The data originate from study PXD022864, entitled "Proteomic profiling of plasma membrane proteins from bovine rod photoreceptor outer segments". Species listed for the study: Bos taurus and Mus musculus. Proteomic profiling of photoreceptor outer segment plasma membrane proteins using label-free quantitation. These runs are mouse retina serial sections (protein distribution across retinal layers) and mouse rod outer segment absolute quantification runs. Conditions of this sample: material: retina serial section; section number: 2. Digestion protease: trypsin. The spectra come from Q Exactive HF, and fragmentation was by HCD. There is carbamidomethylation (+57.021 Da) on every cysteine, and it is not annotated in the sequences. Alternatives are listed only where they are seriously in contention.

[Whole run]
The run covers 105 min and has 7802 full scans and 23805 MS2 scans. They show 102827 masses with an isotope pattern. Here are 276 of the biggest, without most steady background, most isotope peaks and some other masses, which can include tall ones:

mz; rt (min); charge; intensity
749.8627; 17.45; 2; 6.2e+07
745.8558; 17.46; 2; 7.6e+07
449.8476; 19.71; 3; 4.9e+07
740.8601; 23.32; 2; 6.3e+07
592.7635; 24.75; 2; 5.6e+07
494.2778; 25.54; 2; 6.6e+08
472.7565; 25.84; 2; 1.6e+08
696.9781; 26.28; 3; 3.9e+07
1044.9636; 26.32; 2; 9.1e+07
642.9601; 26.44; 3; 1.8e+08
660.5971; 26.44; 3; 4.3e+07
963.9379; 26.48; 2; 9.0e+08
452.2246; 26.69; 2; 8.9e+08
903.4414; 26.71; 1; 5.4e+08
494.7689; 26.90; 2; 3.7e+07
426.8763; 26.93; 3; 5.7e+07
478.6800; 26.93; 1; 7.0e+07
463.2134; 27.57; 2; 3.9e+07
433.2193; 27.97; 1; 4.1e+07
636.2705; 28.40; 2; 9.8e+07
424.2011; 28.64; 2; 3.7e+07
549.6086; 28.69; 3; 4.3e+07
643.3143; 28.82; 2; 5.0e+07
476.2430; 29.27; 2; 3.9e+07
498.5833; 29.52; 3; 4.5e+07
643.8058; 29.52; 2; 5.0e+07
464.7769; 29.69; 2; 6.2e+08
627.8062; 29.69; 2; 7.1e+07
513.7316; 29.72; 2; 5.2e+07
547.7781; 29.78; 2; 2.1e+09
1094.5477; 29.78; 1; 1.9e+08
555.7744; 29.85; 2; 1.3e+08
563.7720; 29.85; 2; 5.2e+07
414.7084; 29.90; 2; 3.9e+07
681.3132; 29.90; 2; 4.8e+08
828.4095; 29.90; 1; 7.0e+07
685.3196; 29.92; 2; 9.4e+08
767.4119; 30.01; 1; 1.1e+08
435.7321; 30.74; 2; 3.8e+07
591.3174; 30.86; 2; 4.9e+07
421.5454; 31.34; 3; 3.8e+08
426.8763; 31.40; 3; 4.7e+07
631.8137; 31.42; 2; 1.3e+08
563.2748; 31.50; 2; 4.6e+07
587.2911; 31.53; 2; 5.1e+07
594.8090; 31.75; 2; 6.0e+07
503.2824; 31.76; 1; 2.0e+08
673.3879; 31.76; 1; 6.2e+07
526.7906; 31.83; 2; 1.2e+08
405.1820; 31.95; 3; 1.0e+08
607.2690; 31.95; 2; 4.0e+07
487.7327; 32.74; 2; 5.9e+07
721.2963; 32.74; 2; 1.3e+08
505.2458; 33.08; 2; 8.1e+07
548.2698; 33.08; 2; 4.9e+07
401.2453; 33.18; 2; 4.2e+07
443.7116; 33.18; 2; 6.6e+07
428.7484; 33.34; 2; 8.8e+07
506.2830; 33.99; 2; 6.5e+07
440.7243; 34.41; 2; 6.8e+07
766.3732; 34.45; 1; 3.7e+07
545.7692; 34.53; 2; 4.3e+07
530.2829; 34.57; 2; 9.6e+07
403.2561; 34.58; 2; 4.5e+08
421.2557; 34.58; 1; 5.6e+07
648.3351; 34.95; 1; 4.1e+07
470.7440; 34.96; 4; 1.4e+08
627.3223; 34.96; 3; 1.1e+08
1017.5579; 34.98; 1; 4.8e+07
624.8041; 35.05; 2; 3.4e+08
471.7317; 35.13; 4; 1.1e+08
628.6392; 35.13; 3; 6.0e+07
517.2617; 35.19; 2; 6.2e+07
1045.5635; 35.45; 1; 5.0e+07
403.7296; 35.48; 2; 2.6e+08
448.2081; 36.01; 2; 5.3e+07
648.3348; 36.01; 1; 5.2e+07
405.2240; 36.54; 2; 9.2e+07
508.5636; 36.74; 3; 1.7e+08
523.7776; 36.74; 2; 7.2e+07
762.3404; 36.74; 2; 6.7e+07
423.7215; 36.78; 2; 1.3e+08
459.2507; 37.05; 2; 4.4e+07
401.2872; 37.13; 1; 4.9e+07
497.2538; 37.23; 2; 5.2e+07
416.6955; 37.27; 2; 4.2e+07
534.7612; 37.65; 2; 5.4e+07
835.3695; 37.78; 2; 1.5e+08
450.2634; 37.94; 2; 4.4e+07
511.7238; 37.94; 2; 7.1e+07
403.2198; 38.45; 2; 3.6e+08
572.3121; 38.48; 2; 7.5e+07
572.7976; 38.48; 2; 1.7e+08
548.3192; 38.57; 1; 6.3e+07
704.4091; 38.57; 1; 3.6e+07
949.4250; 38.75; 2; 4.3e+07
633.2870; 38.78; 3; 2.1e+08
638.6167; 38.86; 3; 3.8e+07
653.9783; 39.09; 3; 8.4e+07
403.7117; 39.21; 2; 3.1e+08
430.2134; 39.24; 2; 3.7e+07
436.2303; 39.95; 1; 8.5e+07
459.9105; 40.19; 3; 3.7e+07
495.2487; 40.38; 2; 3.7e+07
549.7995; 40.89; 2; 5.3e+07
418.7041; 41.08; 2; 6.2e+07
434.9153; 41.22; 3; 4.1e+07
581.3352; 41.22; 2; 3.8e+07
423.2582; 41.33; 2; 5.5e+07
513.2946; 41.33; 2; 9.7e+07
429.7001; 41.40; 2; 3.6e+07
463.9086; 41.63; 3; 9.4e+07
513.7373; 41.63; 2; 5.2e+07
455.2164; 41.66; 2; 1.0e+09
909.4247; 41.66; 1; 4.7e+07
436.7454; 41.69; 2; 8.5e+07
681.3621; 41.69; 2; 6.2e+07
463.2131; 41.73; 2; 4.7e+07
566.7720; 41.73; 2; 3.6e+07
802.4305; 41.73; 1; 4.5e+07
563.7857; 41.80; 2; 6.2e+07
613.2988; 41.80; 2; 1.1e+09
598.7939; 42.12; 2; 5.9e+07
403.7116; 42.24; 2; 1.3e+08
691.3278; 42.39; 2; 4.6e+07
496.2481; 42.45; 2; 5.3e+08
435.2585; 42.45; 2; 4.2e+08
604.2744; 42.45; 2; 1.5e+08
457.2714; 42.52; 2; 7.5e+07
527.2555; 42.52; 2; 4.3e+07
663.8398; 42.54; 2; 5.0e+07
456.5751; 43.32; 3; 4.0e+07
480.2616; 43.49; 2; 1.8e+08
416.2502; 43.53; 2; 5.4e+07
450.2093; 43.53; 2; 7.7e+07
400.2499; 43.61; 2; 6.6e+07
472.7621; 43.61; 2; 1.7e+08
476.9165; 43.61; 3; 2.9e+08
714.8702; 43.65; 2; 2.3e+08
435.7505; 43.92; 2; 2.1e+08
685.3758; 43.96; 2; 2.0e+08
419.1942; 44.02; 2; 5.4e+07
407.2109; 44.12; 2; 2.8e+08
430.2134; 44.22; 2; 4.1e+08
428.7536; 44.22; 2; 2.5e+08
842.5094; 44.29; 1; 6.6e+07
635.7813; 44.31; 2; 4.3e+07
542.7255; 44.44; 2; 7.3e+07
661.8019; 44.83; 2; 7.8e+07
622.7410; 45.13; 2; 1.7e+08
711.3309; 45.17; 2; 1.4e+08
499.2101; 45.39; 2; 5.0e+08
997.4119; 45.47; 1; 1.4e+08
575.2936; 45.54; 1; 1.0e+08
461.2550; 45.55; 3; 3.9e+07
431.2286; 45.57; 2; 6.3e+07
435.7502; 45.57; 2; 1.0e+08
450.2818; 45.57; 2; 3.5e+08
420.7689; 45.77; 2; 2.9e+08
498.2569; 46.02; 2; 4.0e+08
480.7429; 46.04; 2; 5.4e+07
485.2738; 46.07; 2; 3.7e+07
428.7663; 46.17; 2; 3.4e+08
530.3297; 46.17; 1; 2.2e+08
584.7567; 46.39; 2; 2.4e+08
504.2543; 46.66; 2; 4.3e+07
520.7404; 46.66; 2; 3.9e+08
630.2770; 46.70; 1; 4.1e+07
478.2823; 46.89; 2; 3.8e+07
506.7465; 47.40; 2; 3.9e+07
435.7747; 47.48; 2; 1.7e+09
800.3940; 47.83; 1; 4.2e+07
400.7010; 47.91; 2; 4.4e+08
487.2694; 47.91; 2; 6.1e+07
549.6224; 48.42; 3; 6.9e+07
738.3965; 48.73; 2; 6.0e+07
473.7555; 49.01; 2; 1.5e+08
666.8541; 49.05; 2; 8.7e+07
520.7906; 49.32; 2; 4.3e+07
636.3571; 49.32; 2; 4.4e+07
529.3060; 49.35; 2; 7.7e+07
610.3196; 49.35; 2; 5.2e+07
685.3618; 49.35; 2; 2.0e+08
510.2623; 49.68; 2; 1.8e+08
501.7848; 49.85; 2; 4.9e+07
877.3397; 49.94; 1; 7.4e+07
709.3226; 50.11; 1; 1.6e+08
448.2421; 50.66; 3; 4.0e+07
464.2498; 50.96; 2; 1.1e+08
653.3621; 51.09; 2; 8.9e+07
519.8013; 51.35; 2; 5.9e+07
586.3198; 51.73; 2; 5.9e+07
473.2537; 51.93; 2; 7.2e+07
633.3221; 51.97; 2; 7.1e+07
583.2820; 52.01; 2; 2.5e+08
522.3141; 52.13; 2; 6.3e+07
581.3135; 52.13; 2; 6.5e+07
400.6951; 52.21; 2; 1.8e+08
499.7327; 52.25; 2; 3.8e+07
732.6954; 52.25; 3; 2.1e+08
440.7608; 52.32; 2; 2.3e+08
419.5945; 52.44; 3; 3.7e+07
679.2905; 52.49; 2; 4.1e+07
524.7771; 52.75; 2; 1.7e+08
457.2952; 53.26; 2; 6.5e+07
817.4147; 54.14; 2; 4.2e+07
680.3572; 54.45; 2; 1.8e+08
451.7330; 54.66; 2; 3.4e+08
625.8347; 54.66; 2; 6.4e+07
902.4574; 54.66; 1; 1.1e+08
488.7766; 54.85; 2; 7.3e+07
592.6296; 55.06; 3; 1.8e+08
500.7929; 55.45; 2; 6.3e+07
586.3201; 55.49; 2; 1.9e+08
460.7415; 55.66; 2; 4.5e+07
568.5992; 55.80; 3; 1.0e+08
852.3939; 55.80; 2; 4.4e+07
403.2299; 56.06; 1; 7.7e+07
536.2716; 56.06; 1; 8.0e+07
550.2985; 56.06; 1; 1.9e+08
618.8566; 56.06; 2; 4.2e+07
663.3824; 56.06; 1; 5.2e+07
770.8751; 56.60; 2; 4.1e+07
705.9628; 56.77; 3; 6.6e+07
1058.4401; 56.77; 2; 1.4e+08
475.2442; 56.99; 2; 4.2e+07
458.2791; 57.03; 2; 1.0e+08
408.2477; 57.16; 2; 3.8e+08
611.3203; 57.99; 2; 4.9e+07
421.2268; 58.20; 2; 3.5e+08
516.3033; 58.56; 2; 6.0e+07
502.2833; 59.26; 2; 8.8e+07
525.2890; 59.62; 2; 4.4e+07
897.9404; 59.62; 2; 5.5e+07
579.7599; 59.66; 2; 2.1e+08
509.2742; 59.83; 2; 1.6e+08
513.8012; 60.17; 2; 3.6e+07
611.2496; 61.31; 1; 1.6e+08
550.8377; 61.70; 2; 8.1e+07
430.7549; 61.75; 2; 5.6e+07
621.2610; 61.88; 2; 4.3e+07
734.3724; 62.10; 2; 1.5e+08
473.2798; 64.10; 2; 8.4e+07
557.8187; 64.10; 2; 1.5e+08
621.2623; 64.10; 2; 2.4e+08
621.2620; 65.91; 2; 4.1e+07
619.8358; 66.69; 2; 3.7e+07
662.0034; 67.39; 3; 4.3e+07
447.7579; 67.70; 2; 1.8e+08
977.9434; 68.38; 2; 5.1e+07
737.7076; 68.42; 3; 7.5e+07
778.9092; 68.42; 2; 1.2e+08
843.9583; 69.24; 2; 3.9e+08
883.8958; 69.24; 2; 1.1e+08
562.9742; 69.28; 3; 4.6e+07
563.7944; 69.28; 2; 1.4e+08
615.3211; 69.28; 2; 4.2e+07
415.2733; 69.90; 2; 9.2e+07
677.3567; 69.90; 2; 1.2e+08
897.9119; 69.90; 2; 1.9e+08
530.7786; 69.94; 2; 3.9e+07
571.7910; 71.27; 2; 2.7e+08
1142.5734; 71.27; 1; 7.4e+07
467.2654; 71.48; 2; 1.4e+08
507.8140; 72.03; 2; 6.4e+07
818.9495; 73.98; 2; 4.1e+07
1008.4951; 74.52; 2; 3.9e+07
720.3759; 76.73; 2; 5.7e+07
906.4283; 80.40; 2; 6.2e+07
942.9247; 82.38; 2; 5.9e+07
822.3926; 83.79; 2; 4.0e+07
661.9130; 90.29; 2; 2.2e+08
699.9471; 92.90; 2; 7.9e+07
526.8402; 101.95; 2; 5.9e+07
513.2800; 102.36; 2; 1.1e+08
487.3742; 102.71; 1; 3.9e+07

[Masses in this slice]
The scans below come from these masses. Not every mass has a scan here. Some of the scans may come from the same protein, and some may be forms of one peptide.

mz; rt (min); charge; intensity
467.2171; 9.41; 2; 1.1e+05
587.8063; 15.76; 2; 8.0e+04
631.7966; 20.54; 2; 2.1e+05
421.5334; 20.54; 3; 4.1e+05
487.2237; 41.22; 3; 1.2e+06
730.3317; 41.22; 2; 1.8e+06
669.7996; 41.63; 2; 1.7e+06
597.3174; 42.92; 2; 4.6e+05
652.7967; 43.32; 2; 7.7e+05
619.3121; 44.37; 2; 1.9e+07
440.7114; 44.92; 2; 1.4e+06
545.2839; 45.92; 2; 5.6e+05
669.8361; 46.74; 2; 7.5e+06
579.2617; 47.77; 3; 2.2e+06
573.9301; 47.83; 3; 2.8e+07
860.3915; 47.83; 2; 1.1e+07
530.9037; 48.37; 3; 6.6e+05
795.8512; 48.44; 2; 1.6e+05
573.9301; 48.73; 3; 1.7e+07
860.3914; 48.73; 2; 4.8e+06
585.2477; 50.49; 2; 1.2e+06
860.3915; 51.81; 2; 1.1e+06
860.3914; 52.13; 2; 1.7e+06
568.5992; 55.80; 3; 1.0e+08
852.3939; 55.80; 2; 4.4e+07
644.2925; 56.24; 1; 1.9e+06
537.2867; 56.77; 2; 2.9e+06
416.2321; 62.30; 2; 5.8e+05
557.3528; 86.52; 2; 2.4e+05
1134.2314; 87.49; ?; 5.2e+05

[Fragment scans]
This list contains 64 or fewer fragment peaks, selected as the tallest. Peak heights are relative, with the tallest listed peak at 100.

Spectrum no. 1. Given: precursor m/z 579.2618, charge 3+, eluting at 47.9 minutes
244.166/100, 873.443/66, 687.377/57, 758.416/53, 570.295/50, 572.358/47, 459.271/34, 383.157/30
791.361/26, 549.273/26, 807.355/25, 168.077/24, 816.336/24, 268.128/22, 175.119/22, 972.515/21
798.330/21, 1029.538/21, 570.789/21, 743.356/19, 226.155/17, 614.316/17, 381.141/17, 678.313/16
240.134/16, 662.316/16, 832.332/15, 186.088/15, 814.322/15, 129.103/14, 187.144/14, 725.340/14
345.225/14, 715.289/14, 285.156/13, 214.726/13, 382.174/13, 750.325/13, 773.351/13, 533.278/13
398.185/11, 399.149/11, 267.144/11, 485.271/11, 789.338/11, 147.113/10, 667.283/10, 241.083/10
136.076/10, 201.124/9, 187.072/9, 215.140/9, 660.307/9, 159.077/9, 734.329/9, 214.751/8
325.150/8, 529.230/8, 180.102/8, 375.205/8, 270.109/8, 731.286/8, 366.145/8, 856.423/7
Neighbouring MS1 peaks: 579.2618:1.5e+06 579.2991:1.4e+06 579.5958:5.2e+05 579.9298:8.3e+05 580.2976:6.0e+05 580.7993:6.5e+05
Interpreted peaks: y2 (244.166) | y5 (549.273) | y7 (807.355) | b7 (816.336) | b7-H2O (798.330) | y7-CH4SO (743.356) | y2-H2O (226.155) | y6-CH4SO (614.316) | y6 (678.313) | y1-H2O (129.103) | b6 (715.289) | b3 (398.185) | y5-CH4SO (485.271) | y7-H2O (789.338) | y1 (147.113) | y6-H2O (660.307) | b4 (529.230)
Possible peptides: {"LM[Oxidation]HMADTIEEGTM[Oxidation]PK": 0.55, "LM[Oxidation]HM[Oxidation]ADTIEEGTMPK": 0.35, "LMHM[Oxidation]ADTIEEGTM[Oxidation]PK": 0.05}
Positional isomers that this scan does not fully resolve.
Protein: Guanine nucleotide-binding protein G(t) subunit alpha-1 (Gnat1, P20612)
Looks chimeric with: QGVDADINGLR [z=2] - y1 (175.119) | b2 (186.088) | b3 (285.156) | y3 (345.225) | y6 (687.377) | y7 (758.416) | y8 (873.443) | y9 (972.515) | y10 (1029.538)

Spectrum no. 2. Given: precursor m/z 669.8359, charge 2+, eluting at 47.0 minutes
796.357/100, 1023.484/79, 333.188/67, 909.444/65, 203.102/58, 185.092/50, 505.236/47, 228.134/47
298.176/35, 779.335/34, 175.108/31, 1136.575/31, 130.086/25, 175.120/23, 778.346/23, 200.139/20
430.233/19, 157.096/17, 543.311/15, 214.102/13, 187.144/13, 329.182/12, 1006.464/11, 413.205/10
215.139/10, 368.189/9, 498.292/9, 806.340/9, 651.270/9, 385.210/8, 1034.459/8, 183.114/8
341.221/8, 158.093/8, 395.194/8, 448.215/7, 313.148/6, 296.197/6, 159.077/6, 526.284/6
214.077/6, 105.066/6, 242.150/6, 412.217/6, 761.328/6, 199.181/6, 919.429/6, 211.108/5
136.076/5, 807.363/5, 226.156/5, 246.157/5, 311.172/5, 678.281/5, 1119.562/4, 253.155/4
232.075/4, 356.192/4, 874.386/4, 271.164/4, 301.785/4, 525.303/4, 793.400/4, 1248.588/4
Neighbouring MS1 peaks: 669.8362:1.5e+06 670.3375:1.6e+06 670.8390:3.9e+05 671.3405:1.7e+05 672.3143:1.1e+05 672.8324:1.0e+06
Interpreted peaks: y7 (796.357) | y9 (1023.484) | y3 (333.188) | y8 (909.444) | b2 (203.102) | b2-H2O (185.092) | y5 (505.236) | int LN (228.134) | b3-H2O (298.176) | y7-NH3 (779.335) | a2 (175.108) | y10 (1136.575) | y1 (175.120) | y7-H2O (778.346) | int LN-CO (200.139) | b4 (430.233) | b5 (543.311) | int TL-CO (187.144) | int TLN (329.182) | b4-NH3 (413.205) | int TL (215.139) | y6-NH3 (651.270) | int LNI (341.221) | y1-NH3 (158.093) | y4 (448.215) | int SA (159.077) | b5-NH3 (526.284) | int IQ (242.150) | b4-H2O (412.217) | immonium Y (136.076) | y2 (246.157) | int TLN-H2O (311.172) | int NIQ (356.192) | b5-H2O (525.303)
Possible peptides: {"TTLNIQYGDSAR": 0.99}
Protein: Guanine nucleotide-binding protein G(t) subunit alpha-1 (Gnat1, P20612)

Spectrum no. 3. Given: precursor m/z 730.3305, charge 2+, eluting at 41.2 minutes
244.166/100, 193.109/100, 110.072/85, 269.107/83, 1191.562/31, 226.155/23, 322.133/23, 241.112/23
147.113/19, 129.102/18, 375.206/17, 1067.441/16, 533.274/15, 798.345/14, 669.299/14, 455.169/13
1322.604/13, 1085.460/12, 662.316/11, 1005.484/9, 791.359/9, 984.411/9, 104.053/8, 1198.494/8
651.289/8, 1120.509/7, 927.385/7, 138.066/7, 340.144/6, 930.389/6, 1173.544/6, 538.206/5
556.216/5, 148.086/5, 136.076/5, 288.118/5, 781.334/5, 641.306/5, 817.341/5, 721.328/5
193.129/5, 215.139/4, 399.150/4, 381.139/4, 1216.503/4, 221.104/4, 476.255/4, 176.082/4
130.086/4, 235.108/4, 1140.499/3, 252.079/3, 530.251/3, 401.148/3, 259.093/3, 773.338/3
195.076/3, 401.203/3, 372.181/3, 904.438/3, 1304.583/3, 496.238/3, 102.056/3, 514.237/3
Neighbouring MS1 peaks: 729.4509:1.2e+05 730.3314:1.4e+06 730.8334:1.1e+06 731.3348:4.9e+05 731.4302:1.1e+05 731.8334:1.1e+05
Interpreted peaks: y2 (244.166) | immonium H (110.072) | b2 (269.107) | y11 (1191.562) | y2-H2O (226.155) | b3-H2O (322.133) | a2 (241.112) | y1 (147.113) | y1-H2O (129.102) | y3 (375.206) | b10-H2O (1067.441) | y5 (533.274) | b7 (798.345) | b6 (669.299) | b4 (455.169) | y12 (1322.604) | b10 (1085.460) | y6 (662.316) | y9 (1005.484) | y7 (791.359) | b9 (984.411) | immonium M (104.053) | b11-H2O (1198.494) | b6-H2O (651.289) | y10 (1120.509) | b8 (927.385) | b3 (340.144) | y11-H2O (1173.544) | b5-H2O (538.206) | b5 (556.216) | int ADT (288.118) | a6 (641.306) | precursor-H2O++ (721.328) | int TI (215.139) | b11 (1216.503) | y4 (476.255) | y1-NH3 (130.086) | int EE (259.093) | y7-H2O (773.338) | int ADTI (401.203) | y8 (904.438) | y12-H2O (1304.583) | immonium E (102.056)
Possible peptides: {"HMADTIEEGTMPK": 0.99}
Protein: Guanine nucleotide-binding protein G(t) subunit alpha-1 (Gnat1, P20612)

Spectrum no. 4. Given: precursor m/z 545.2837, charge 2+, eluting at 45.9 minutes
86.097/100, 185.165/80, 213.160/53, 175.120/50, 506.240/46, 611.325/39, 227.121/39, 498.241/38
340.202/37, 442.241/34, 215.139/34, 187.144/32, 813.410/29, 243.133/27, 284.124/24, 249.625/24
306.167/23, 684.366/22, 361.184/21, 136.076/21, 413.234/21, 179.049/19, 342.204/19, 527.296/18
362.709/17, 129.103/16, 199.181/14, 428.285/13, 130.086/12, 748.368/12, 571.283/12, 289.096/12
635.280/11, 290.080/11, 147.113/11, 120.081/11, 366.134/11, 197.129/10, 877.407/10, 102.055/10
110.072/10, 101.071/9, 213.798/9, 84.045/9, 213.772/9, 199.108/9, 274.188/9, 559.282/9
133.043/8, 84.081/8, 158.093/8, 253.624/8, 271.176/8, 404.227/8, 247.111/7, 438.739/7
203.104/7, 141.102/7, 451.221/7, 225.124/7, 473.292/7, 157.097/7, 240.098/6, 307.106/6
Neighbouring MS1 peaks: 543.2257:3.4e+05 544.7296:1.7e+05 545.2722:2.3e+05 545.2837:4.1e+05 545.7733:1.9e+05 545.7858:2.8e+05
Interpreted peaks: immonium L/I (86.097) | a2 (185.165) | b2 (213.160) | y1 (175.120) | y4 (506.240) | y4-CH4SO (442.241) | y7-CH4SO (813.410) | y6-CH4SO (684.366) | b3 (342.204) | y6 (748.368) | y5-CH4SO (571.283) | y5 (635.280) | y7 (877.407) | immonium E (102.055) | immonium E-H2O (84.045) | y1-NH3 (158.093) | y4++ (253.624)
Possible peptides: {"VLELEPSM[Oxidation]R": 0.98}
Protein: Aryl-hydrocarbon-interacting protein-like 1 (Aipl1, Q924K1)

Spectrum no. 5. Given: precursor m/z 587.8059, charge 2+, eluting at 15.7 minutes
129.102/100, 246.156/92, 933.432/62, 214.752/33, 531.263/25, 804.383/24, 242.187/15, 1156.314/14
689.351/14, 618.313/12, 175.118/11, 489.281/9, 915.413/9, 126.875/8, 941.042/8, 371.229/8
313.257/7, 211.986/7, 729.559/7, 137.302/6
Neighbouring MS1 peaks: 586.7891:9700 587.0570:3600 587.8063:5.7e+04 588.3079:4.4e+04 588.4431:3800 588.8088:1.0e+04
Interpreted peaks: y2 (246.156) | y8 (933.432) | y9++ (531.263) | y7 (804.383) | b2 (242.187) | y6 (689.351) | y5 (618.313) | y1 (175.118) | y4 (489.281) | y8-H2O (915.413) | b3 (371.229)
Possible peptides: {"LKEDAEKDAR": 0.99}
Protein: Guanine nucleotide-binding protein G(t) subunit alpha-1 (Gnat1, P20612)

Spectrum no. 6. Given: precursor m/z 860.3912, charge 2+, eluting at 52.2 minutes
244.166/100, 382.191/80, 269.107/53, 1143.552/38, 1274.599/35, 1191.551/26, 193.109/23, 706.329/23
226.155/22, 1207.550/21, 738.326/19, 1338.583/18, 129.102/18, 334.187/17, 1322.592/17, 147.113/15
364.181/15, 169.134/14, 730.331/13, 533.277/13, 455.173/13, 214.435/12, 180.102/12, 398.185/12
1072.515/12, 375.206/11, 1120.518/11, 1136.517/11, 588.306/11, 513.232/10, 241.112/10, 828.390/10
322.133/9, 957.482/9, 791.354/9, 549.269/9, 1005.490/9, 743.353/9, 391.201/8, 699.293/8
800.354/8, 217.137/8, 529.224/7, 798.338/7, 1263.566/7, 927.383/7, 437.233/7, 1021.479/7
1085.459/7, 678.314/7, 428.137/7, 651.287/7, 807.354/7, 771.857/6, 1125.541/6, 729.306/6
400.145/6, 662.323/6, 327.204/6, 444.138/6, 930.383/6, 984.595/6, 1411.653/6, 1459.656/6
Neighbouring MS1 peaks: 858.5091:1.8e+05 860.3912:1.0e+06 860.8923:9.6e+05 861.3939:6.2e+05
Interpreted peaks: y2 (244.166) | b3 (382.191) | y11-CH4SO (1143.552) | y12-CH4SO (1274.599) | y13-CH4SO++ (706.329) | y2-H2O (226.155) | y11 (1207.550) | y13++ (738.326) | y12 (1338.583) | y1-H2O (129.102) | y1 (147.113) | b3-H2O (364.181) | int HMAD (455.173) | y10-CH4SO (1072.515) | y10 (1136.517) | b4 (513.232) | precursor-CH4SO++ (828.390) | y9-CH4SO (957.482) | y5 (549.269) | y7-CH4SO (743.353) | y3 (391.201) | b6 (699.293) | b7 (800.354) | a2 (217.137) | y9 (1021.479) | y6 (678.314) | y7 (807.354) | int MHM (400.145) | y3-CH4SO (327.204) | y13-CH4SO (1411.653)
Possible peptides: {"LMHMADTIEEGTM[Oxidation]PK": 0.95}
Protein: Guanine nucleotide-binding protein G(t) subunit alpha-1 (Gnat1, P20612)

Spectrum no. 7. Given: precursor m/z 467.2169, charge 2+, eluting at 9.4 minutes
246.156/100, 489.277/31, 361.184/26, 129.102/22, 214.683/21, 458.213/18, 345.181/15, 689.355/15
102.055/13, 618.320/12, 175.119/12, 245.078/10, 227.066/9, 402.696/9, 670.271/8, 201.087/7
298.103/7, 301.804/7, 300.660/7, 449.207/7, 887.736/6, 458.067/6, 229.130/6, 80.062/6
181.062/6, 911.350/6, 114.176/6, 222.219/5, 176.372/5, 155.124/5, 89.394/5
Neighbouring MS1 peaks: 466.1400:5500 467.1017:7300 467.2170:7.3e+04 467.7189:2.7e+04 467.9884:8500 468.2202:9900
Relative to scan 5, this peptide measures about 241.18 Da lighter. Recurring here: scan 5's y1, y2, y4, y5 and y6.
Interpreted peaks: y2 (246.156) | y4 (489.277) | y3 (361.184) | precursor-H2O++ (458.213) | y6++ (345.181) | y6 (689.355) | a1 (102.055) | y5 (618.320) | y1 (175.119) | b2 (245.078) | b2-H2O (227.066) | y7++ (402.696) | b6-H2O (670.271) | int AE (201.087) | b3-H2O (298.103) | y5-H2O++ (300.660) | y2-NH3 (229.130)
Possible peptides: {"EDAEKDAR": 0.99}
Protein: Guanine nucleotide-binding protein G(t) subunit alpha-1 (Gnat1, P20612)

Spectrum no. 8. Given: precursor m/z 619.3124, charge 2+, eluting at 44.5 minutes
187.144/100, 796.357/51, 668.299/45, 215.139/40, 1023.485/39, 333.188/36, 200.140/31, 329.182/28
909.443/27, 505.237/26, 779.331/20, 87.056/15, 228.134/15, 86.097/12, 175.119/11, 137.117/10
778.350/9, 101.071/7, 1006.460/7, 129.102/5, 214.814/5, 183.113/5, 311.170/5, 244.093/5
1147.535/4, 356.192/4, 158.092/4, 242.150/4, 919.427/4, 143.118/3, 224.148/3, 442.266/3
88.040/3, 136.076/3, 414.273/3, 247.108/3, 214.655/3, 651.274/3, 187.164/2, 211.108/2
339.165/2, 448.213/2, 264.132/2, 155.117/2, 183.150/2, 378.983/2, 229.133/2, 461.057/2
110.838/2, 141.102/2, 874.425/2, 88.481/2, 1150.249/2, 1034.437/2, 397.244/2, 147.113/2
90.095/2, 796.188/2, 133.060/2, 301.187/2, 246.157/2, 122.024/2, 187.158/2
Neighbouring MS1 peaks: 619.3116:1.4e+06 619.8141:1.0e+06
Compared with scan 2, the neutral mass is about 101.05 Da lighter. Shared peaks include scan 2's y1, y2, y3, y4, y5, y7, y8 and y9. Moved by the same mass: that scan's b4 to 329.182 (b3 here), b5 to 442.266 (b4 here).
Interpreted peaks: a2 (187.144) | y7 (796.357) | y6 (668.299) | b2 (215.139) | y9 (1023.485) | y3 (333.188) | int LN-CO (200.140) | b3 (329.182) | y8 (909.443) | y5 (505.237) | y7-NH3 (779.331) | immonium N (87.056) | int LN (228.134) | immonium L/I (86.097) | y1 (175.119) | y7-H2O (778.350) | immonium Q (101.071) | y9-NH3 (1006.460) | b3-H2O (311.170) | int NIQ (356.192) | y1-NH3 (158.092) | int IQ (242.150) | b4 (442.266) | immonium D (88.040) | immonium Y (136.076) | a4 (414.273) | y6-NH3 (651.274) | y4 (448.213) | y2-NH3 (229.133) | a3 (301.187) | y2 (246.157)
Possible peptides: {"TLNIQYGDSAR": 0.99}
Protein: Guanine nucleotide-binding protein G(t) subunit alpha-1 (Gnat1, P20612)

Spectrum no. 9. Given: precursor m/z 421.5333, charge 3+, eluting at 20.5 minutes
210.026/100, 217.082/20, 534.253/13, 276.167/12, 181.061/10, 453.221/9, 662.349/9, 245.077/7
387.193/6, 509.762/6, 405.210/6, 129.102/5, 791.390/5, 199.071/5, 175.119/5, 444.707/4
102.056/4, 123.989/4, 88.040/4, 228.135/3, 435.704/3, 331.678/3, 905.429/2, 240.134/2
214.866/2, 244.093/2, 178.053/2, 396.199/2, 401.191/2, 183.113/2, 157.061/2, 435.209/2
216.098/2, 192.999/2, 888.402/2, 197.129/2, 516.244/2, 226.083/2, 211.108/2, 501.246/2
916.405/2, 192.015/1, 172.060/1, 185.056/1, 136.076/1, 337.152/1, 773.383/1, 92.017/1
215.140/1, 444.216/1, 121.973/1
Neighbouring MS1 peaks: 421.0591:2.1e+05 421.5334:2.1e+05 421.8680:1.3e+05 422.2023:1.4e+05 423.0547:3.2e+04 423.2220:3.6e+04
Interpreted peaks: a2 (217.082) | y4 (534.253) | y2 (276.167) | y7++ (453.221) | y5 (662.349) | b2 (245.077) | y8++ (509.762) | y3 (405.210) | y6 (791.390) | y1 (175.119) | y7-NH3++ (444.707) | immonium E (102.056) | a1 (88.040) | int LN (228.135) | y5++ (331.678) | y7 (905.429) | int NE (244.093) | y6++ (396.199) | int NE-CO (216.098) | y7-NH3 (888.402) | y4-H2O (516.244) | int NE-H2O (226.083) | y8-NH3++ (501.246) | y6-H2O (773.383) | y7-H2O++ (444.216)
Possible peptides: {"DELNEKEETR": 0.99}
Protein: Retinaldehyde-binding protein 1 (Rlbp1, Q9Z275)

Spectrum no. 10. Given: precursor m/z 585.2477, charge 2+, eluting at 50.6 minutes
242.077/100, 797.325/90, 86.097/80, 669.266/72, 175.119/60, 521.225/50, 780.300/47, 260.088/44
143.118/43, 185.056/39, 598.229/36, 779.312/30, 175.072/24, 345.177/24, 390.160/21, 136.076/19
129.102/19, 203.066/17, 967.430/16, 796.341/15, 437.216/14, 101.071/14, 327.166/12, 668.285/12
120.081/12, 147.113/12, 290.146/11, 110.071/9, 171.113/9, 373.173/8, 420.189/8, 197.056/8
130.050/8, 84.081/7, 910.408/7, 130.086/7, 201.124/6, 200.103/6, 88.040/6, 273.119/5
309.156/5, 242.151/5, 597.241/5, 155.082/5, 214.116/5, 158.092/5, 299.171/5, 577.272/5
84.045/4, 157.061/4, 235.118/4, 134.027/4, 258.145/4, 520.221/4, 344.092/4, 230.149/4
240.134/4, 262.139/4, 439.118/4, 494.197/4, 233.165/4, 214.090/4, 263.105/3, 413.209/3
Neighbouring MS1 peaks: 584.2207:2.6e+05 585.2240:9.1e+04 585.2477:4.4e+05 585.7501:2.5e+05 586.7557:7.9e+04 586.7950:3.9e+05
Interpreted peaks: b3-H2O (242.077) | y6 (797.325) | immonium L/I (86.097) | y1 (175.119) | y6-NH3 (780.300) | b3 (260.088) | int GI-CO (143.118) | b2-H2O (185.056) | y6-H2O (779.312) | a2 (175.072) | a4 (345.177) | y6-H2O++ (390.160) | b2 (203.066) | y8 (967.430) | y3 (437.216) | y5 (668.285) | immonium F (120.081) | y2 (290.146) | int GI (171.113) | b4 (373.173) | y3-NH3 (420.189) | y7 (910.408) | a1 (88.040) | y2-NH3 (273.119) | y4 (597.241) | y1-NH3 (158.092) | int SGI (258.145) | int SGI-H2O (240.134) | int FD (263.105)
Possible peptides: {"DSGIQ[Deamidated]ACFDR": 0.35, "anything else": 0.65}
Protein: Guanine nucleotide-binding protein G(t) subunit alpha-1 (Gnat1, P20612), if the peptide is right

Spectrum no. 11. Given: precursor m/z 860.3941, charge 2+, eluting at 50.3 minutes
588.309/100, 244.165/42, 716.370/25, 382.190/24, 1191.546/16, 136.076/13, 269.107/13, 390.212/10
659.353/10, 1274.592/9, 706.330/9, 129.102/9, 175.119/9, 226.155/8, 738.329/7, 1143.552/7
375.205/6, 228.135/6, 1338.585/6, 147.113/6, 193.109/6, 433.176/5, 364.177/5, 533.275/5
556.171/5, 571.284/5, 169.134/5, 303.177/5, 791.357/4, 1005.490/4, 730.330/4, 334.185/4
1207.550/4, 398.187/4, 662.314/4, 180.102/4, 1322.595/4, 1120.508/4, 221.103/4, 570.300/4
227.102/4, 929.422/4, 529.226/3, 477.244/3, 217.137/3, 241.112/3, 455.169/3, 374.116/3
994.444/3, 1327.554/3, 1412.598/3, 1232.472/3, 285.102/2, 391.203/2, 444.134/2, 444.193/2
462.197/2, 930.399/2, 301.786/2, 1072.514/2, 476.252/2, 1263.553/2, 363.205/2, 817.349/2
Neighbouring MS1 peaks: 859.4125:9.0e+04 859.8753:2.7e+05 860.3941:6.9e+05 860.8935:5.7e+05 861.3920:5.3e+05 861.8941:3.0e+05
Same precursor as scan 6, but 2 min earlier. A modification may sit on another residue here, which would move the fragments between the two sites. The peaks in common include that scan's b3, y1, y2, y12 and y13++.
Interpreted peaks: y2 (244.165) | b3 (382.190) | y11 (1191.546) | y12-CH4SO (1274.592) | y13-CH4SO++ (706.330) | y1-H2O (129.102) | y2-H2O (226.155) | y13++ (738.329) | y3 (375.205) | y12 (1338.585) | y1 (147.113) | b3-H2O (364.177) | y5 (533.275) | y7 (791.357) | y9 (1005.490) | y6 (662.314) | y10 (1120.508) | b8 (929.422) | b4 (529.226) | a2 (217.137) | b12-H2O (1327.554) | y4 (476.252)
Possible peptides: {"LMHM[Oxidation]ADTIEEGTMPK": 0.95}
Protein: Guanine nucleotide-binding protein G(t) subunit alpha-1 (Gnat1, P20612)

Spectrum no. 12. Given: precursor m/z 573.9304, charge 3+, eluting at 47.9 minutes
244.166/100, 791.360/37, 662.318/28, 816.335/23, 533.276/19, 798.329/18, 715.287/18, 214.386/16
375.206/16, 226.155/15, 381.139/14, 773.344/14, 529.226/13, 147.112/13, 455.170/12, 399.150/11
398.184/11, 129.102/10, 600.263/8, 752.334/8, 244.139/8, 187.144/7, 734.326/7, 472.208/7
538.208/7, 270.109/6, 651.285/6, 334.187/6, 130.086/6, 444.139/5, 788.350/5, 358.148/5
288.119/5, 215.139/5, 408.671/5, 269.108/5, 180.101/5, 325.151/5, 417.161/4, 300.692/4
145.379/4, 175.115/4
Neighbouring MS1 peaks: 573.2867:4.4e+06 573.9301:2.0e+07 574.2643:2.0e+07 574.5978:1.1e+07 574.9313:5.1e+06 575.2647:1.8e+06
The same neutral mass as scan 11, in a different charge state, but 2 min earlier. A modification may sit on another residue here, which would move the fragments between the two sites. The peaks in common include that scan's b4, y1, y2, y3, y5, y6 and y7.
Interpreted peaks: y2 (244.166) | y7 (791.360) | y6 (662.318) | b7 (816.335) | y5 (533.276) | b7-H2O (798.329) | b6 (715.287) | y3 (375.206) | y2-H2O (226.155) | y7-H2O (773.344) | b4 (529.226) | y1 (147.112) | int HMAD (455.170) | b3 (398.184) | y1-H2O (129.102) | b5 (600.263) | b7-CH4SO (752.334) | int TI-CO (187.144) | int ADT-H2O (270.109) | b3-CH4SO (334.187) | y1-NH3 (130.086) | b6++ (358.148) | int ADT (288.119) | int TI (215.139) | b7++ (408.671) | int HM (269.108) | int EEGT (417.161)
Possible peptides: {"LM[Oxidation]HMADTIEEGTMPK": 0.85, "LMHM[Oxidation]ADTIEEGTMPK": 0.10}
Positional isomers that this scan does not fully resolve.
Protein: Guanine nucleotide-binding protein G(t) subunit alpha-1 (Gnat1, P20612)

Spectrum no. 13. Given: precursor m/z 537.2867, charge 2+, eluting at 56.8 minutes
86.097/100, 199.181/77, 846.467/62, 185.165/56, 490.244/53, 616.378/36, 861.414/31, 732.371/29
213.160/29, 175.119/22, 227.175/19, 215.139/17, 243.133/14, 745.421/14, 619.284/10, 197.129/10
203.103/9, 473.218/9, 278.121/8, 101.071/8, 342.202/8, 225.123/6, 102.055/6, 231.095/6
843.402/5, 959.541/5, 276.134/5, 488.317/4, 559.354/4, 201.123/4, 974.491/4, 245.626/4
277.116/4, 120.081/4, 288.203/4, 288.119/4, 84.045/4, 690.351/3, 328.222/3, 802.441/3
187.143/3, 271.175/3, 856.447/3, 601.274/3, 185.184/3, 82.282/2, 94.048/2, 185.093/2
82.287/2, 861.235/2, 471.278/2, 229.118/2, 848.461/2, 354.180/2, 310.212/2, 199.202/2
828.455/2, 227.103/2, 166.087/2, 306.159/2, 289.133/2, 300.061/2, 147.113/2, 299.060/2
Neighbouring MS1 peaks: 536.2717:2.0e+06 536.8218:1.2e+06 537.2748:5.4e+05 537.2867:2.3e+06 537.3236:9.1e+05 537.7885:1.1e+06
Compared with scan 4, the neutral mass is about 15.99 Da lighter. Recurring here: that scan's b2, b3 and y1. Moved by the same mass, divided by the ion's charge: that scan's y4 to 490.244, y4++ to 245.626, y5 to 619.284, y6 to 732.371, y7 to 861.414.
Interpreted peaks: immonium L/I (86.097) | a2 (185.165) | y4 (490.244) | y7 (861.414) | y6 (732.371) | b2 (213.160) | y1 (175.119) | int LE-CO (215.139) | int LE (243.133) | y5 (619.284) | y4-NH3 (473.218) | b3 (342.202) | int LE-H2O (225.123) | immonium E (102.055) | y7-H2O (843.402) | y8 (974.491) | y4++ (245.626) | immonium E-H2O (84.045) | y5-H2O (601.274) | int PS (185.093) | int EP (227.103) | y2 (306.159) | y2-NH3 (289.133)
Possible peptides: {"VLELEPSMR": 0.99}
Protein: Aryl-hydrocarbon-interacting protein-like 1 (Aipl1, Q924K1)
Looks chimeric with: IITEGASILR [z=2] - b2 (227.175) | y2 (288.203) | b3 (328.222) | y4 (488.317) | y5 (559.354) | y6 (616.378) | y7 (745.421) | y8 (846.467)

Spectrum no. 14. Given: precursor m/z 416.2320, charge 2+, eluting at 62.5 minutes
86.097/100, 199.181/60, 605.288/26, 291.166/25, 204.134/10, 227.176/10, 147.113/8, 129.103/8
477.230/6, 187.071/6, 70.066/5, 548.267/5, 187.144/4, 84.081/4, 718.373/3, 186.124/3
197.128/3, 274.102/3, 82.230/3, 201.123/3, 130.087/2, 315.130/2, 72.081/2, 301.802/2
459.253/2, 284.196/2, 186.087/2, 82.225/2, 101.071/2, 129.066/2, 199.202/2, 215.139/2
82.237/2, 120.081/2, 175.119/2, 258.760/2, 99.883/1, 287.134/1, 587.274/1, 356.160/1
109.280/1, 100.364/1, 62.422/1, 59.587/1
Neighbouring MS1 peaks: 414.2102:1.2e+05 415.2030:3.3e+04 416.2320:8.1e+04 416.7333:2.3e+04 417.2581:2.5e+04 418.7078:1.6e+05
Interpreted peaks: immonium L/I (86.097) | a2 (199.181) | y7 (605.288) | y3 (291.166) | y2 (204.134) | b2 (227.176) | y1 (147.113) | y1-H2O (129.103) | y5 (477.230) | int GE (187.071) | y6 (548.267) | immonium K-NH3 (84.081) | y8 (718.373) | y2-H2O (186.124) | int GES (274.102) | y1-NH3 (130.087) | int GAGE (315.130) | b3 (284.196) | int GAG (186.087) | int GA-CO (101.071) | int GA (129.066) | y7-H2O (587.274)
Possible peptides: {"LLGAGESGK": 0.99}
Protein: Guanine nucleotide-binding protein G(t) subunit alpha-1 (Gnat1, P20612) (or a close relative)

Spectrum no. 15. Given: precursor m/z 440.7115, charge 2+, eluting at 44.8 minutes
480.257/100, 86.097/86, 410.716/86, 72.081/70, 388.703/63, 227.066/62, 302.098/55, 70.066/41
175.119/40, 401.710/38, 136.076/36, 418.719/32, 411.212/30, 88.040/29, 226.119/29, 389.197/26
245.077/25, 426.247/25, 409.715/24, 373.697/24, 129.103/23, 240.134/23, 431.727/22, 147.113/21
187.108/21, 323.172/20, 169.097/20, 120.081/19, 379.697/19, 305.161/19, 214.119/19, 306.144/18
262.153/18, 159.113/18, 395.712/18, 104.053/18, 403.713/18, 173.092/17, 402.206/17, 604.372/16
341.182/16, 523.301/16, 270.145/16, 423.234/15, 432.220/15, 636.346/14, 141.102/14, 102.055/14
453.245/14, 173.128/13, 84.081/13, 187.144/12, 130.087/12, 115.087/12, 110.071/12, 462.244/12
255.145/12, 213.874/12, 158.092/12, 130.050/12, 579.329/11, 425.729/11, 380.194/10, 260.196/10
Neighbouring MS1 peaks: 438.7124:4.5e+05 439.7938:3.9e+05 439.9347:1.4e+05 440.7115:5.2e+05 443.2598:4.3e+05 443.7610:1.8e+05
Interpreted peaks: y4 (480.257) | immonium V (72.081) | b2-H2O (227.066) | b3 (302.098) | y1 (175.119) | immonium D (88.040) | b2 (245.077) | immonium F (120.081) | y2-NH3 (305.161) | int GVG (214.119) | int GTF (306.144) | y3 (423.234) | y6 (636.346) | a1 (102.055) | y4-H2O (462.244) | y1-NH3 (158.092) | b1 (130.050) | y5 (579.329)
Possible peptides: {"[Acetyl]-SDGVGTFR": 0.99}
Protein: Retinaldehyde-binding protein 1 (Rlbp1, Q9Z275)

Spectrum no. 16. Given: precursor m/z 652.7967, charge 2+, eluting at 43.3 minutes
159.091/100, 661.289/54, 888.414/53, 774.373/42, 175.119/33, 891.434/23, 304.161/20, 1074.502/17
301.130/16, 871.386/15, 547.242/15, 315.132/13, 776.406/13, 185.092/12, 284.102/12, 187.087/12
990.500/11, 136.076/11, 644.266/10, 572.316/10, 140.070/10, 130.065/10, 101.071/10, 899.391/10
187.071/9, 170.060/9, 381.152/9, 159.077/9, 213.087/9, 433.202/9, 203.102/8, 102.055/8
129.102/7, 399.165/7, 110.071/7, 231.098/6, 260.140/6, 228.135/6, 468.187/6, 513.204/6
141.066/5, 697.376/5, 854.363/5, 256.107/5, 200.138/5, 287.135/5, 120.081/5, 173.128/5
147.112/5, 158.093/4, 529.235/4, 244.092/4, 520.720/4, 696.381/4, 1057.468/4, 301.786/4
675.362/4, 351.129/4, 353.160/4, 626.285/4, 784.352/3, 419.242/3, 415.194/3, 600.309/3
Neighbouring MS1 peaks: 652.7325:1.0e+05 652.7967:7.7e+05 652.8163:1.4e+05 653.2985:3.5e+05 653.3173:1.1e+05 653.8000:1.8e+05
Interpreted peaks: immonium W (159.091) | y5 (661.289) | y7 (888.414) | y6 (774.373) | y1 (175.119) | y2 (304.161) | y8 (1074.502) | int WN (301.130) | y7-NH3 (871.386) | y4 (547.242) | y5-NH3 (644.266) | b2-H2O (213.087) | y3 (433.202) | a2 (203.102) | a1 (102.055) | b3-H2O (399.165) | b2 (231.098) | int NL (228.135) | b4-H2O (513.204) | int NL-CO (200.138) | y2-NH3 (287.135) | y1-NH3 (158.093) | y4-H2O (529.235) | int NE (244.092) | y8-NH3 (1057.468) | y3-H2O (415.194)
Possible peptides: {"ETWNLNNEER": 0.99}
Protein: Aryl-hydrocarbon-interacting protein-like 1 (Aipl1, Q924K1)

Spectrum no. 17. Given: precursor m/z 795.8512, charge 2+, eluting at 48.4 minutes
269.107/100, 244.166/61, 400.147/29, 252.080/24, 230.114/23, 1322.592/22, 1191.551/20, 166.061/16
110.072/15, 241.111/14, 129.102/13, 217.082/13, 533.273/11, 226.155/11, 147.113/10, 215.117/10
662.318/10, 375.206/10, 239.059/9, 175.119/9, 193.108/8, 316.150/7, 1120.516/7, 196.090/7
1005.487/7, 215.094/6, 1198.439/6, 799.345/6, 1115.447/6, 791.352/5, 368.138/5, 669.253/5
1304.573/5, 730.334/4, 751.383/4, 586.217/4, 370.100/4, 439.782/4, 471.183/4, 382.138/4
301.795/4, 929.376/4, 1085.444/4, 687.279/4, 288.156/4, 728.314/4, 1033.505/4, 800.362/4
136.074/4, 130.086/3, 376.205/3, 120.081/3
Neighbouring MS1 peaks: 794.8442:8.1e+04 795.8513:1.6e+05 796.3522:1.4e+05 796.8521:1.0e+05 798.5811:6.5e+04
Compared with scan 3, the neutral mass is about 131.04 Da heavier. The peaks in common include scan 3's y3, y5, y6, y7, y9, y10, y11 and y12. Moved by the same mass: that scan's b2 to 400.147 (b3 here), b3 to 471.183 (b4 here), b4 to 586.217 (b5 here), b7 to 929.376 (b8 here), b9 to 1115.447 (b10 here).
Interpreted peaks: b2 (269.107) | y2 (244.166) | b3 (400.147) | y12 (1322.592) | y11 (1191.551) | immonium H (110.072) | a2 (241.111) | y1-H2O (129.102) | int DT (217.082) | y5 (533.273) | y2-H2O (226.155) | y1 (147.113) | y6 (662.318) | y3 (375.206) | y10 (1120.516) | y9 (1005.487) | b10 (1115.447) | y7 (791.352) | b6-H2O (669.253) | y12-H2O (1304.573) | y13++ (730.334) | b5 (586.217) | b4 (471.183) | b3-H2O (382.138) | b8 (929.376) | y1-NH3 (130.086)
Possible peptides: {"MHMADTIEEGTMPK": 0.99}
Protein: Guanine nucleotide-binding protein G(t) subunit alpha-1 (Gnat1, P20612)

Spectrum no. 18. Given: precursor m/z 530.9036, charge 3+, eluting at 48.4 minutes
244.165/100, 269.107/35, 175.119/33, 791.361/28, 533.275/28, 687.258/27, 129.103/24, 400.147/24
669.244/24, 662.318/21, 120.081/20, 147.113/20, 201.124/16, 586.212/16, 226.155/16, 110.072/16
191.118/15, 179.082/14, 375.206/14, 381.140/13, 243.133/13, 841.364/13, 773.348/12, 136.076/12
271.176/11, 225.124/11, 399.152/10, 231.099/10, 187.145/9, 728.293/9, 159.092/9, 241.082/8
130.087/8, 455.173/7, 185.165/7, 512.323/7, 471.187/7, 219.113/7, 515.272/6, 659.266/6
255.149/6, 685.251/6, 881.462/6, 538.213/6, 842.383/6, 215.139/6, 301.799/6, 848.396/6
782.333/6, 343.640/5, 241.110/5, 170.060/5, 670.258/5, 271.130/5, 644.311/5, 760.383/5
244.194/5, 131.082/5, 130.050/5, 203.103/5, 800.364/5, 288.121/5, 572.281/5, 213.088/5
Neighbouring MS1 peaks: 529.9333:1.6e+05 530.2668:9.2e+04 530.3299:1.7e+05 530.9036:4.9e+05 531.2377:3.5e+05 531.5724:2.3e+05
The same neutral mass as scan 17, at another charge and at about the same time. Shared peaks include scan 17's b4, b5, y1, y2, y3, y5, y6 and y7.
Interpreted peaks: y2 (244.165) | b2 (269.107) | y7 (791.361) | y5 (533.275) | b6 (687.258) | y1-H2O (129.103) | b3 (400.147) | b6-H2O (669.244) | y6 (662.318) | y1 (147.113) | b5 (586.212) | y2-H2O (226.155) | immonium H (110.072) | y3 (375.206) | int IE (243.133) | y7-H2O (773.348) | int IE-H2O (225.124) | int TI-CO (187.145) | y1-NH3 (130.087) | int HMAD (455.173) | b4 (471.187) | a6 (659.266) | int TI (215.139) | b7-H2O (782.333) | a2 (241.110) | y6-H2O (644.311) | int ADT (288.121)
Possible peptides: {"MHMADTIEEGTMPK": 0.99}
Protein: Guanine nucleotide-binding protein G(t) subunit alpha-1 (Gnat1, P20612)

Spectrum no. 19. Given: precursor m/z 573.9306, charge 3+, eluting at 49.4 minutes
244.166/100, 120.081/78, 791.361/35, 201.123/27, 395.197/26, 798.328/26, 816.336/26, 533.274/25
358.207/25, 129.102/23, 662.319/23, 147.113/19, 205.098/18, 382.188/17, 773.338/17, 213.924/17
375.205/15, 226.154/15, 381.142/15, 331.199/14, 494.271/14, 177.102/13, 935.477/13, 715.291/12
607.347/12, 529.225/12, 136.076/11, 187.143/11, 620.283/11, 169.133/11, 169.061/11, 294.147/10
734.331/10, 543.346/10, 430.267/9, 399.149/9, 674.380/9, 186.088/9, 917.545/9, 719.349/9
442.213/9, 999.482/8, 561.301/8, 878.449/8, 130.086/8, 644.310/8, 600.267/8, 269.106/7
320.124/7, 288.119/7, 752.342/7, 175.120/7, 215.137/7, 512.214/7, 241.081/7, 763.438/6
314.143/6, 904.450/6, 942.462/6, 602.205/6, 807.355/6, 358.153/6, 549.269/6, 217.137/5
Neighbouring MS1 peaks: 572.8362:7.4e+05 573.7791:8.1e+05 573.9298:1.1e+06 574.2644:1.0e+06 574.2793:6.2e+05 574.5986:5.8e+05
Same precursor as scan 12. A modification may sit on another residue here, which would move the fragments between the two sites. The peaks in common include scan 12's b6++, b7, y1, y2, y3, y5, y6 and y7.
Interpreted peaks: y2 (244.166) | y7 (791.361) | b7-H2O (798.328) | b7 (816.336) | y5 (533.274) | y1-H2O (129.102) | y6 (662.319) | y1 (147.113) | b3 (382.188) | y7-H2O (773.338) | y3 (375.205) | y2-H2O (226.154) | b6 (715.291) | b4 (529.225) | y1-NH3 (130.086) | y6-H2O (644.310) | b5 (600.267) | int ADT (288.119) | b7-CH4SO (752.342) | y8 (904.450) | b6++ (358.153) | a2 (217.137)
Possible peptides: {"LMHM[Oxidation]ADTIEEGTMPK": 0.90, "LM[Oxidation]HMADTIEEGTMPK": 0.10}
Positional isomers that this scan does not fully resolve.
Protein: Guanine nucleotide-binding protein G(t) subunit alpha-1 (Gnat1, P20612)

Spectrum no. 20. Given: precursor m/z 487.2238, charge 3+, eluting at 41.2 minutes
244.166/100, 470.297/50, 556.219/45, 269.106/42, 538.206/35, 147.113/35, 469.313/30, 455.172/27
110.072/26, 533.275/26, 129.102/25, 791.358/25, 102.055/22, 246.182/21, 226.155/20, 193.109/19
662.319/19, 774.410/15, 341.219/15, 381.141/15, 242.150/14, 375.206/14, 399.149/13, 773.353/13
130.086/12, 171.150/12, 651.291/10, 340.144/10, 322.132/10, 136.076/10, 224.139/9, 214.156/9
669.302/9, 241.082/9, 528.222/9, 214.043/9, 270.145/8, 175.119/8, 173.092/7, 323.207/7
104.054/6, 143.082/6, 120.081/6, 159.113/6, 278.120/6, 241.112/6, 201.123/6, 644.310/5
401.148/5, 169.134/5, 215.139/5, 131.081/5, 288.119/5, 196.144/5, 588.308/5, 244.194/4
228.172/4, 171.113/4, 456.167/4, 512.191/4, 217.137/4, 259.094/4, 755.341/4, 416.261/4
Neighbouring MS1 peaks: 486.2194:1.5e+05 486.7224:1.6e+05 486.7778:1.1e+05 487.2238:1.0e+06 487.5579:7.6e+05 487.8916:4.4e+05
Same neutral mass as scan 3, at another charge and at about the same time. Shared peaks include scan 3's b5, b6, y1, y2, y3, y5, y6 and y7.
Interpreted peaks: y2 (244.166) | b5 (556.219) | b2 (269.106) | b5-H2O (538.206) | y1 (147.113) | b4 (455.172) | immonium H (110.072) | y5 (533.275) | y1-H2O (129.102) | y7 (791.358) | immonium E (102.055) | y2-H2O (226.155) | y6 (662.319) | y3 (375.206) | y7-H2O (773.353) | y1-NH3 (130.086) | b6-H2O (651.291) | b3 (340.144) | b3-H2O (322.132) | b6 (669.302) | int EE-H2O (241.082) | a5 (528.222) | immonium M (104.054) | a2 (241.112) | y6-H2O (644.310) | int TI (215.139) | int ADT (288.119) | int EE (259.094)
Possible peptides: {"HMADTIEEGTMPK": 0.99}
Protein: Guanine nucleotide-binding protein G(t) subunit alpha-1 (Gnat1, P20612)

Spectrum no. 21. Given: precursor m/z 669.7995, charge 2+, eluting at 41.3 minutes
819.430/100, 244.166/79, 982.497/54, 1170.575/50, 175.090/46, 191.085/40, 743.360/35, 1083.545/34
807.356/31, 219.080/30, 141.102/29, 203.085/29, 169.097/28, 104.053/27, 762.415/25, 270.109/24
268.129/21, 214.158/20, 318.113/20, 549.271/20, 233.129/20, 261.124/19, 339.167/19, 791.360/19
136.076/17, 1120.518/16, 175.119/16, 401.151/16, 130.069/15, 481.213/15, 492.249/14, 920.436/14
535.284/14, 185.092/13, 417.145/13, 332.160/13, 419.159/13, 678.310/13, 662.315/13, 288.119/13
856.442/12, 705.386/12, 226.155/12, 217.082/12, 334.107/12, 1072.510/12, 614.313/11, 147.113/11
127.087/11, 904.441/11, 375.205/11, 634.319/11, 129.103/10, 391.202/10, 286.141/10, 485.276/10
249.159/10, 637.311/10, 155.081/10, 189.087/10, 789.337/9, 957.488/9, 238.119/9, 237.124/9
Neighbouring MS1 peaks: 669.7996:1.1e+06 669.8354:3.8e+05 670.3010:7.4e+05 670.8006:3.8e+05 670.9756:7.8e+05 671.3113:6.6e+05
Relative to scan 6, the neutral mass is about 381.18 Da lighter. The peaks in common include scan 6's y1, y2, y3, y5, y6 and y7. Moved by the same mass: scan 6's b6 to 318.113 (b3 here), b7 to 419.159 (b4 here).
Interpreted peaks: y2 (244.166) | a2 (175.090) | y7-CH4SO (743.360) | y7 (807.356) | b2 (203.085) | immonium M (104.053) | int ADT-H2O (270.109) | b3 (318.113) | y5 (549.271) | b4-H2O (401.151) | y4 (492.249) | y8 (920.436) | b4 (419.159) | y6 (678.310) | int ADT (288.119) | y8-CH4SO (856.442) | y2-H2O (226.155) | y10-CH4SO (1072.510) | y6-CH4SO (614.313) | y1 (147.113) | y1-H2O (129.103) | y3 (391.202) | y5-CH4SO (485.276) | y7-H2O (789.337) | y9-CH4SO (957.488)
Possible peptides: {"MADTIEEGTM[Oxidation]PK": 0.99}
Protein: Guanine nucleotide-binding protein G(t) subunit alpha-1 (Gnat1, P20612)

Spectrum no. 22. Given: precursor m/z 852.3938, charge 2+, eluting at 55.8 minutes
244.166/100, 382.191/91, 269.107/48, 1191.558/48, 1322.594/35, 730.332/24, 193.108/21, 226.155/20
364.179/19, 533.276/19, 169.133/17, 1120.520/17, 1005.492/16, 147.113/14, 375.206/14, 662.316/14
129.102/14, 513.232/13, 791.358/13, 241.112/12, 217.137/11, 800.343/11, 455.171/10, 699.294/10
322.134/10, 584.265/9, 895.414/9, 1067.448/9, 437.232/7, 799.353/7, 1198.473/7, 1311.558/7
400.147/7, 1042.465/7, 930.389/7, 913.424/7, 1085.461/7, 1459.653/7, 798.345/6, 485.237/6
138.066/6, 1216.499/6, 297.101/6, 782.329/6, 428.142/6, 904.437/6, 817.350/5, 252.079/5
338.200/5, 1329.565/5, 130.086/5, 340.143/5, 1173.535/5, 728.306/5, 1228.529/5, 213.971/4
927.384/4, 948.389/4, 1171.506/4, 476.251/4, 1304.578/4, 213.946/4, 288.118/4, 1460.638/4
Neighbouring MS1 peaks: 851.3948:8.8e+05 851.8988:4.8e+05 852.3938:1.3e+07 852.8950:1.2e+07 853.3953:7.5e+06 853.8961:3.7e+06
Compared with scan 6, this peptide measures about 15.99 Da lighter. The peaks in common include that scan's b3, b4, b6, b7, y1 and y2. Moved by the same mass: scan 6's y3 to 375.206, y5 to 533.276, y6 to 662.316, y7 to 791.358, y9 to 1005.492.
Interpreted peaks: y2 (244.166) | b3 (382.191) | int MH (269.107) | y11 (1191.558) | y12 (1322.594) | y13++ (730.332) | y2-H2O (226.155) | b3-H2O (364.179) | y5 (533.276) | y10 (1120.520) | y9 (1005.492) | y1 (147.113) | y3 (375.206) | y6 (662.316) | y1-H2O (129.102) | b4 (513.232) | y7 (791.358) | int MH-CO (241.112) | a2 (217.137) | b7 (800.343) | int HMAD (455.171) | b6 (699.294) | b5 (584.265) | b8-H2O (895.414) | b12-H2O (1311.558) | int MHM (400.147) | b9 (1042.465) | b8 (913.424) | y13 (1459.653) | a4 (485.237) | b7-H2O (782.329) | y8 (904.437) | b12 (1329.565) | y1-NH3 (130.086) | int HMA (340.143) | y11-H2O (1173.535) | b11 (1228.529) | b10 (1171.506) | y4 (476.251) | y12-H2O (1304.578) | int ADT (288.118) | b13 (1460.638)
Possible peptides: {"LMHMADTIEEGTMPK": 0.99}
Protein: Guanine nucleotide-binding protein G(t) subunit alpha-1 (Gnat1, P20612)

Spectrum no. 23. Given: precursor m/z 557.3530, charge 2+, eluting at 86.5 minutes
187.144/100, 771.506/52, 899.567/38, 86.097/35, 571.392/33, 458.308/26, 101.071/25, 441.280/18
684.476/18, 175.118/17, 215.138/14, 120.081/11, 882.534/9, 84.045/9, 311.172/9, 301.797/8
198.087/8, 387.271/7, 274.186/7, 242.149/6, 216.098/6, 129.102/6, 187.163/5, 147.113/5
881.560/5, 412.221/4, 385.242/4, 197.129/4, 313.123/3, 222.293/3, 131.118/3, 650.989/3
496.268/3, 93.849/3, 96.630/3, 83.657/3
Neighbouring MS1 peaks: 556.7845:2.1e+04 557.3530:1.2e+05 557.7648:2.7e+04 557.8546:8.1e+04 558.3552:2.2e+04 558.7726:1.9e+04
Interpreted peaks: a2 (187.144) | y7 (771.506) | y8 (899.567) | immonium L/I (86.097) | y5 (571.392) | y4 (458.308) | immonium Q (101.071) | y4-NH3 (441.280) | y6 (684.476) | y1 (175.118) | b2 (215.138) | y8-NH3 (882.534) | immonium Q-NH3 (84.045) | int QS-H2O (198.087) | y3 (387.271) | y2 (274.186) | int LQ (242.149) | int QS (216.098) | y8-H2O (881.560) | b4-H2O (412.221) | int SILA (385.242) | b2-H2O (197.129)
Possible peptides: {"TLQSILAIVR": 0.99}
Protein: Guanine nucleotide-binding protein G(t) subunit alpha-1 (Gnat1, P20612)

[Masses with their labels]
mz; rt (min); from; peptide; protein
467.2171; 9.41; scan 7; EDAEKDAR; Gnat1
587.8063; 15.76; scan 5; LKEDAEKDAR; Gnat1
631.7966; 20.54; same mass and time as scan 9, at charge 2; DELNEKEETR; Rlbp1
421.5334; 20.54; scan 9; DELNEKEETR; Rlbp1
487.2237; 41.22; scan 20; HMADTIEEGTMPK; Gnat1
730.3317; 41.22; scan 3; HMADTIEEGTMPK; Gnat1
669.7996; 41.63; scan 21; MADTIEEGTM[Oxidation]PK; Gnat1
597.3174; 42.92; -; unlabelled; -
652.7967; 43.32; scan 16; ETWNLNNEER; Aipl1
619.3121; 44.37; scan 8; TLNIQYGDSAR; Gnat1
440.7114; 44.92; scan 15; [Acetyl]-SDGVGTFR; Rlbp1
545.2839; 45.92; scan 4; VLELEPSM[Oxidation]R; Aipl1
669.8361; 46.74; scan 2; TTLNIQYGDSAR; Gnat1
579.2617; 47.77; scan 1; LM[Oxidation]HMADTIEEGTM[Oxidation]PK (site uncertain); Gnat1
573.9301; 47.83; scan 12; LM[Oxidation]HMADTIEEGTMPK (site uncertain); Gnat1
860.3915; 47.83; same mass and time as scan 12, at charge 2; LM[Oxidation]HMADTIEEGTMPK (site uncertain); Gnat1
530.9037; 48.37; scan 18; MHMADTIEEGTMPK; Gnat1
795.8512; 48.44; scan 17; MHMADTIEEGTMPK; Gnat1
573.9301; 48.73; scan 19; LMHM[Oxidation]ADTIEEGTMPK (site uncertain); Gnat1
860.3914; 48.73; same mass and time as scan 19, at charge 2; LMHM[Oxidation]ADTIEEGTMPK (site uncertain); Gnat1
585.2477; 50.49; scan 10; DSGIQ[Deamidated]ACFDR (only a guess); Gnat1, if the peptide is right
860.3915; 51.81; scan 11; LMHM[Oxidation]ADTIEEGTMPK; Gnat1
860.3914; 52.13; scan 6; LMHMADTIEEGTM[Oxidation]PK; Gnat1
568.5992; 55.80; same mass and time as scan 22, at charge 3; LMHMADTIEEGTMPK; Gnat1
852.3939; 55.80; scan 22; LMHMADTIEEGTMPK; Gnat1
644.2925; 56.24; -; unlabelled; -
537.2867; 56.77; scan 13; VLELEPSMR; Aipl1
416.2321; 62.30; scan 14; LLGAGESGK; Gnat1 (or a close relative)
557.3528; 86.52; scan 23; TLQSILAIVR; Gnat1
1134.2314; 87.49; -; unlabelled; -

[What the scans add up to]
- Scans 1, 2, 3, 5, 6, 7, 8, 11, 12, 14, 17, 18, 19, 20, 21, 22 and 23: 10 peptides of Guanine nucleotide-binding protein G(t) subunit alpha-1 (Gnat1, P20612). These scans cover residues 19-28, 34-42, 73-82, 85-96 and 103-117 of its 350 residues. 1 of the peptides could also come from a close relative. Scan 10 may belong here too.
- Scans 4, 13 and 16: 2 peptides of Aryl-hydrocarbon-interacting protein-like 1 (Aipl1, Q924K1). These scans cover residues 165-174 and 290-298 of its 328 residues.
- Scans 9 and 15: 2 peptides of Retinaldehyde-binding protein 1 (Rlbp1, Q9Z275). These scans cover residues 2-9 and 50-59 of its 317 residues.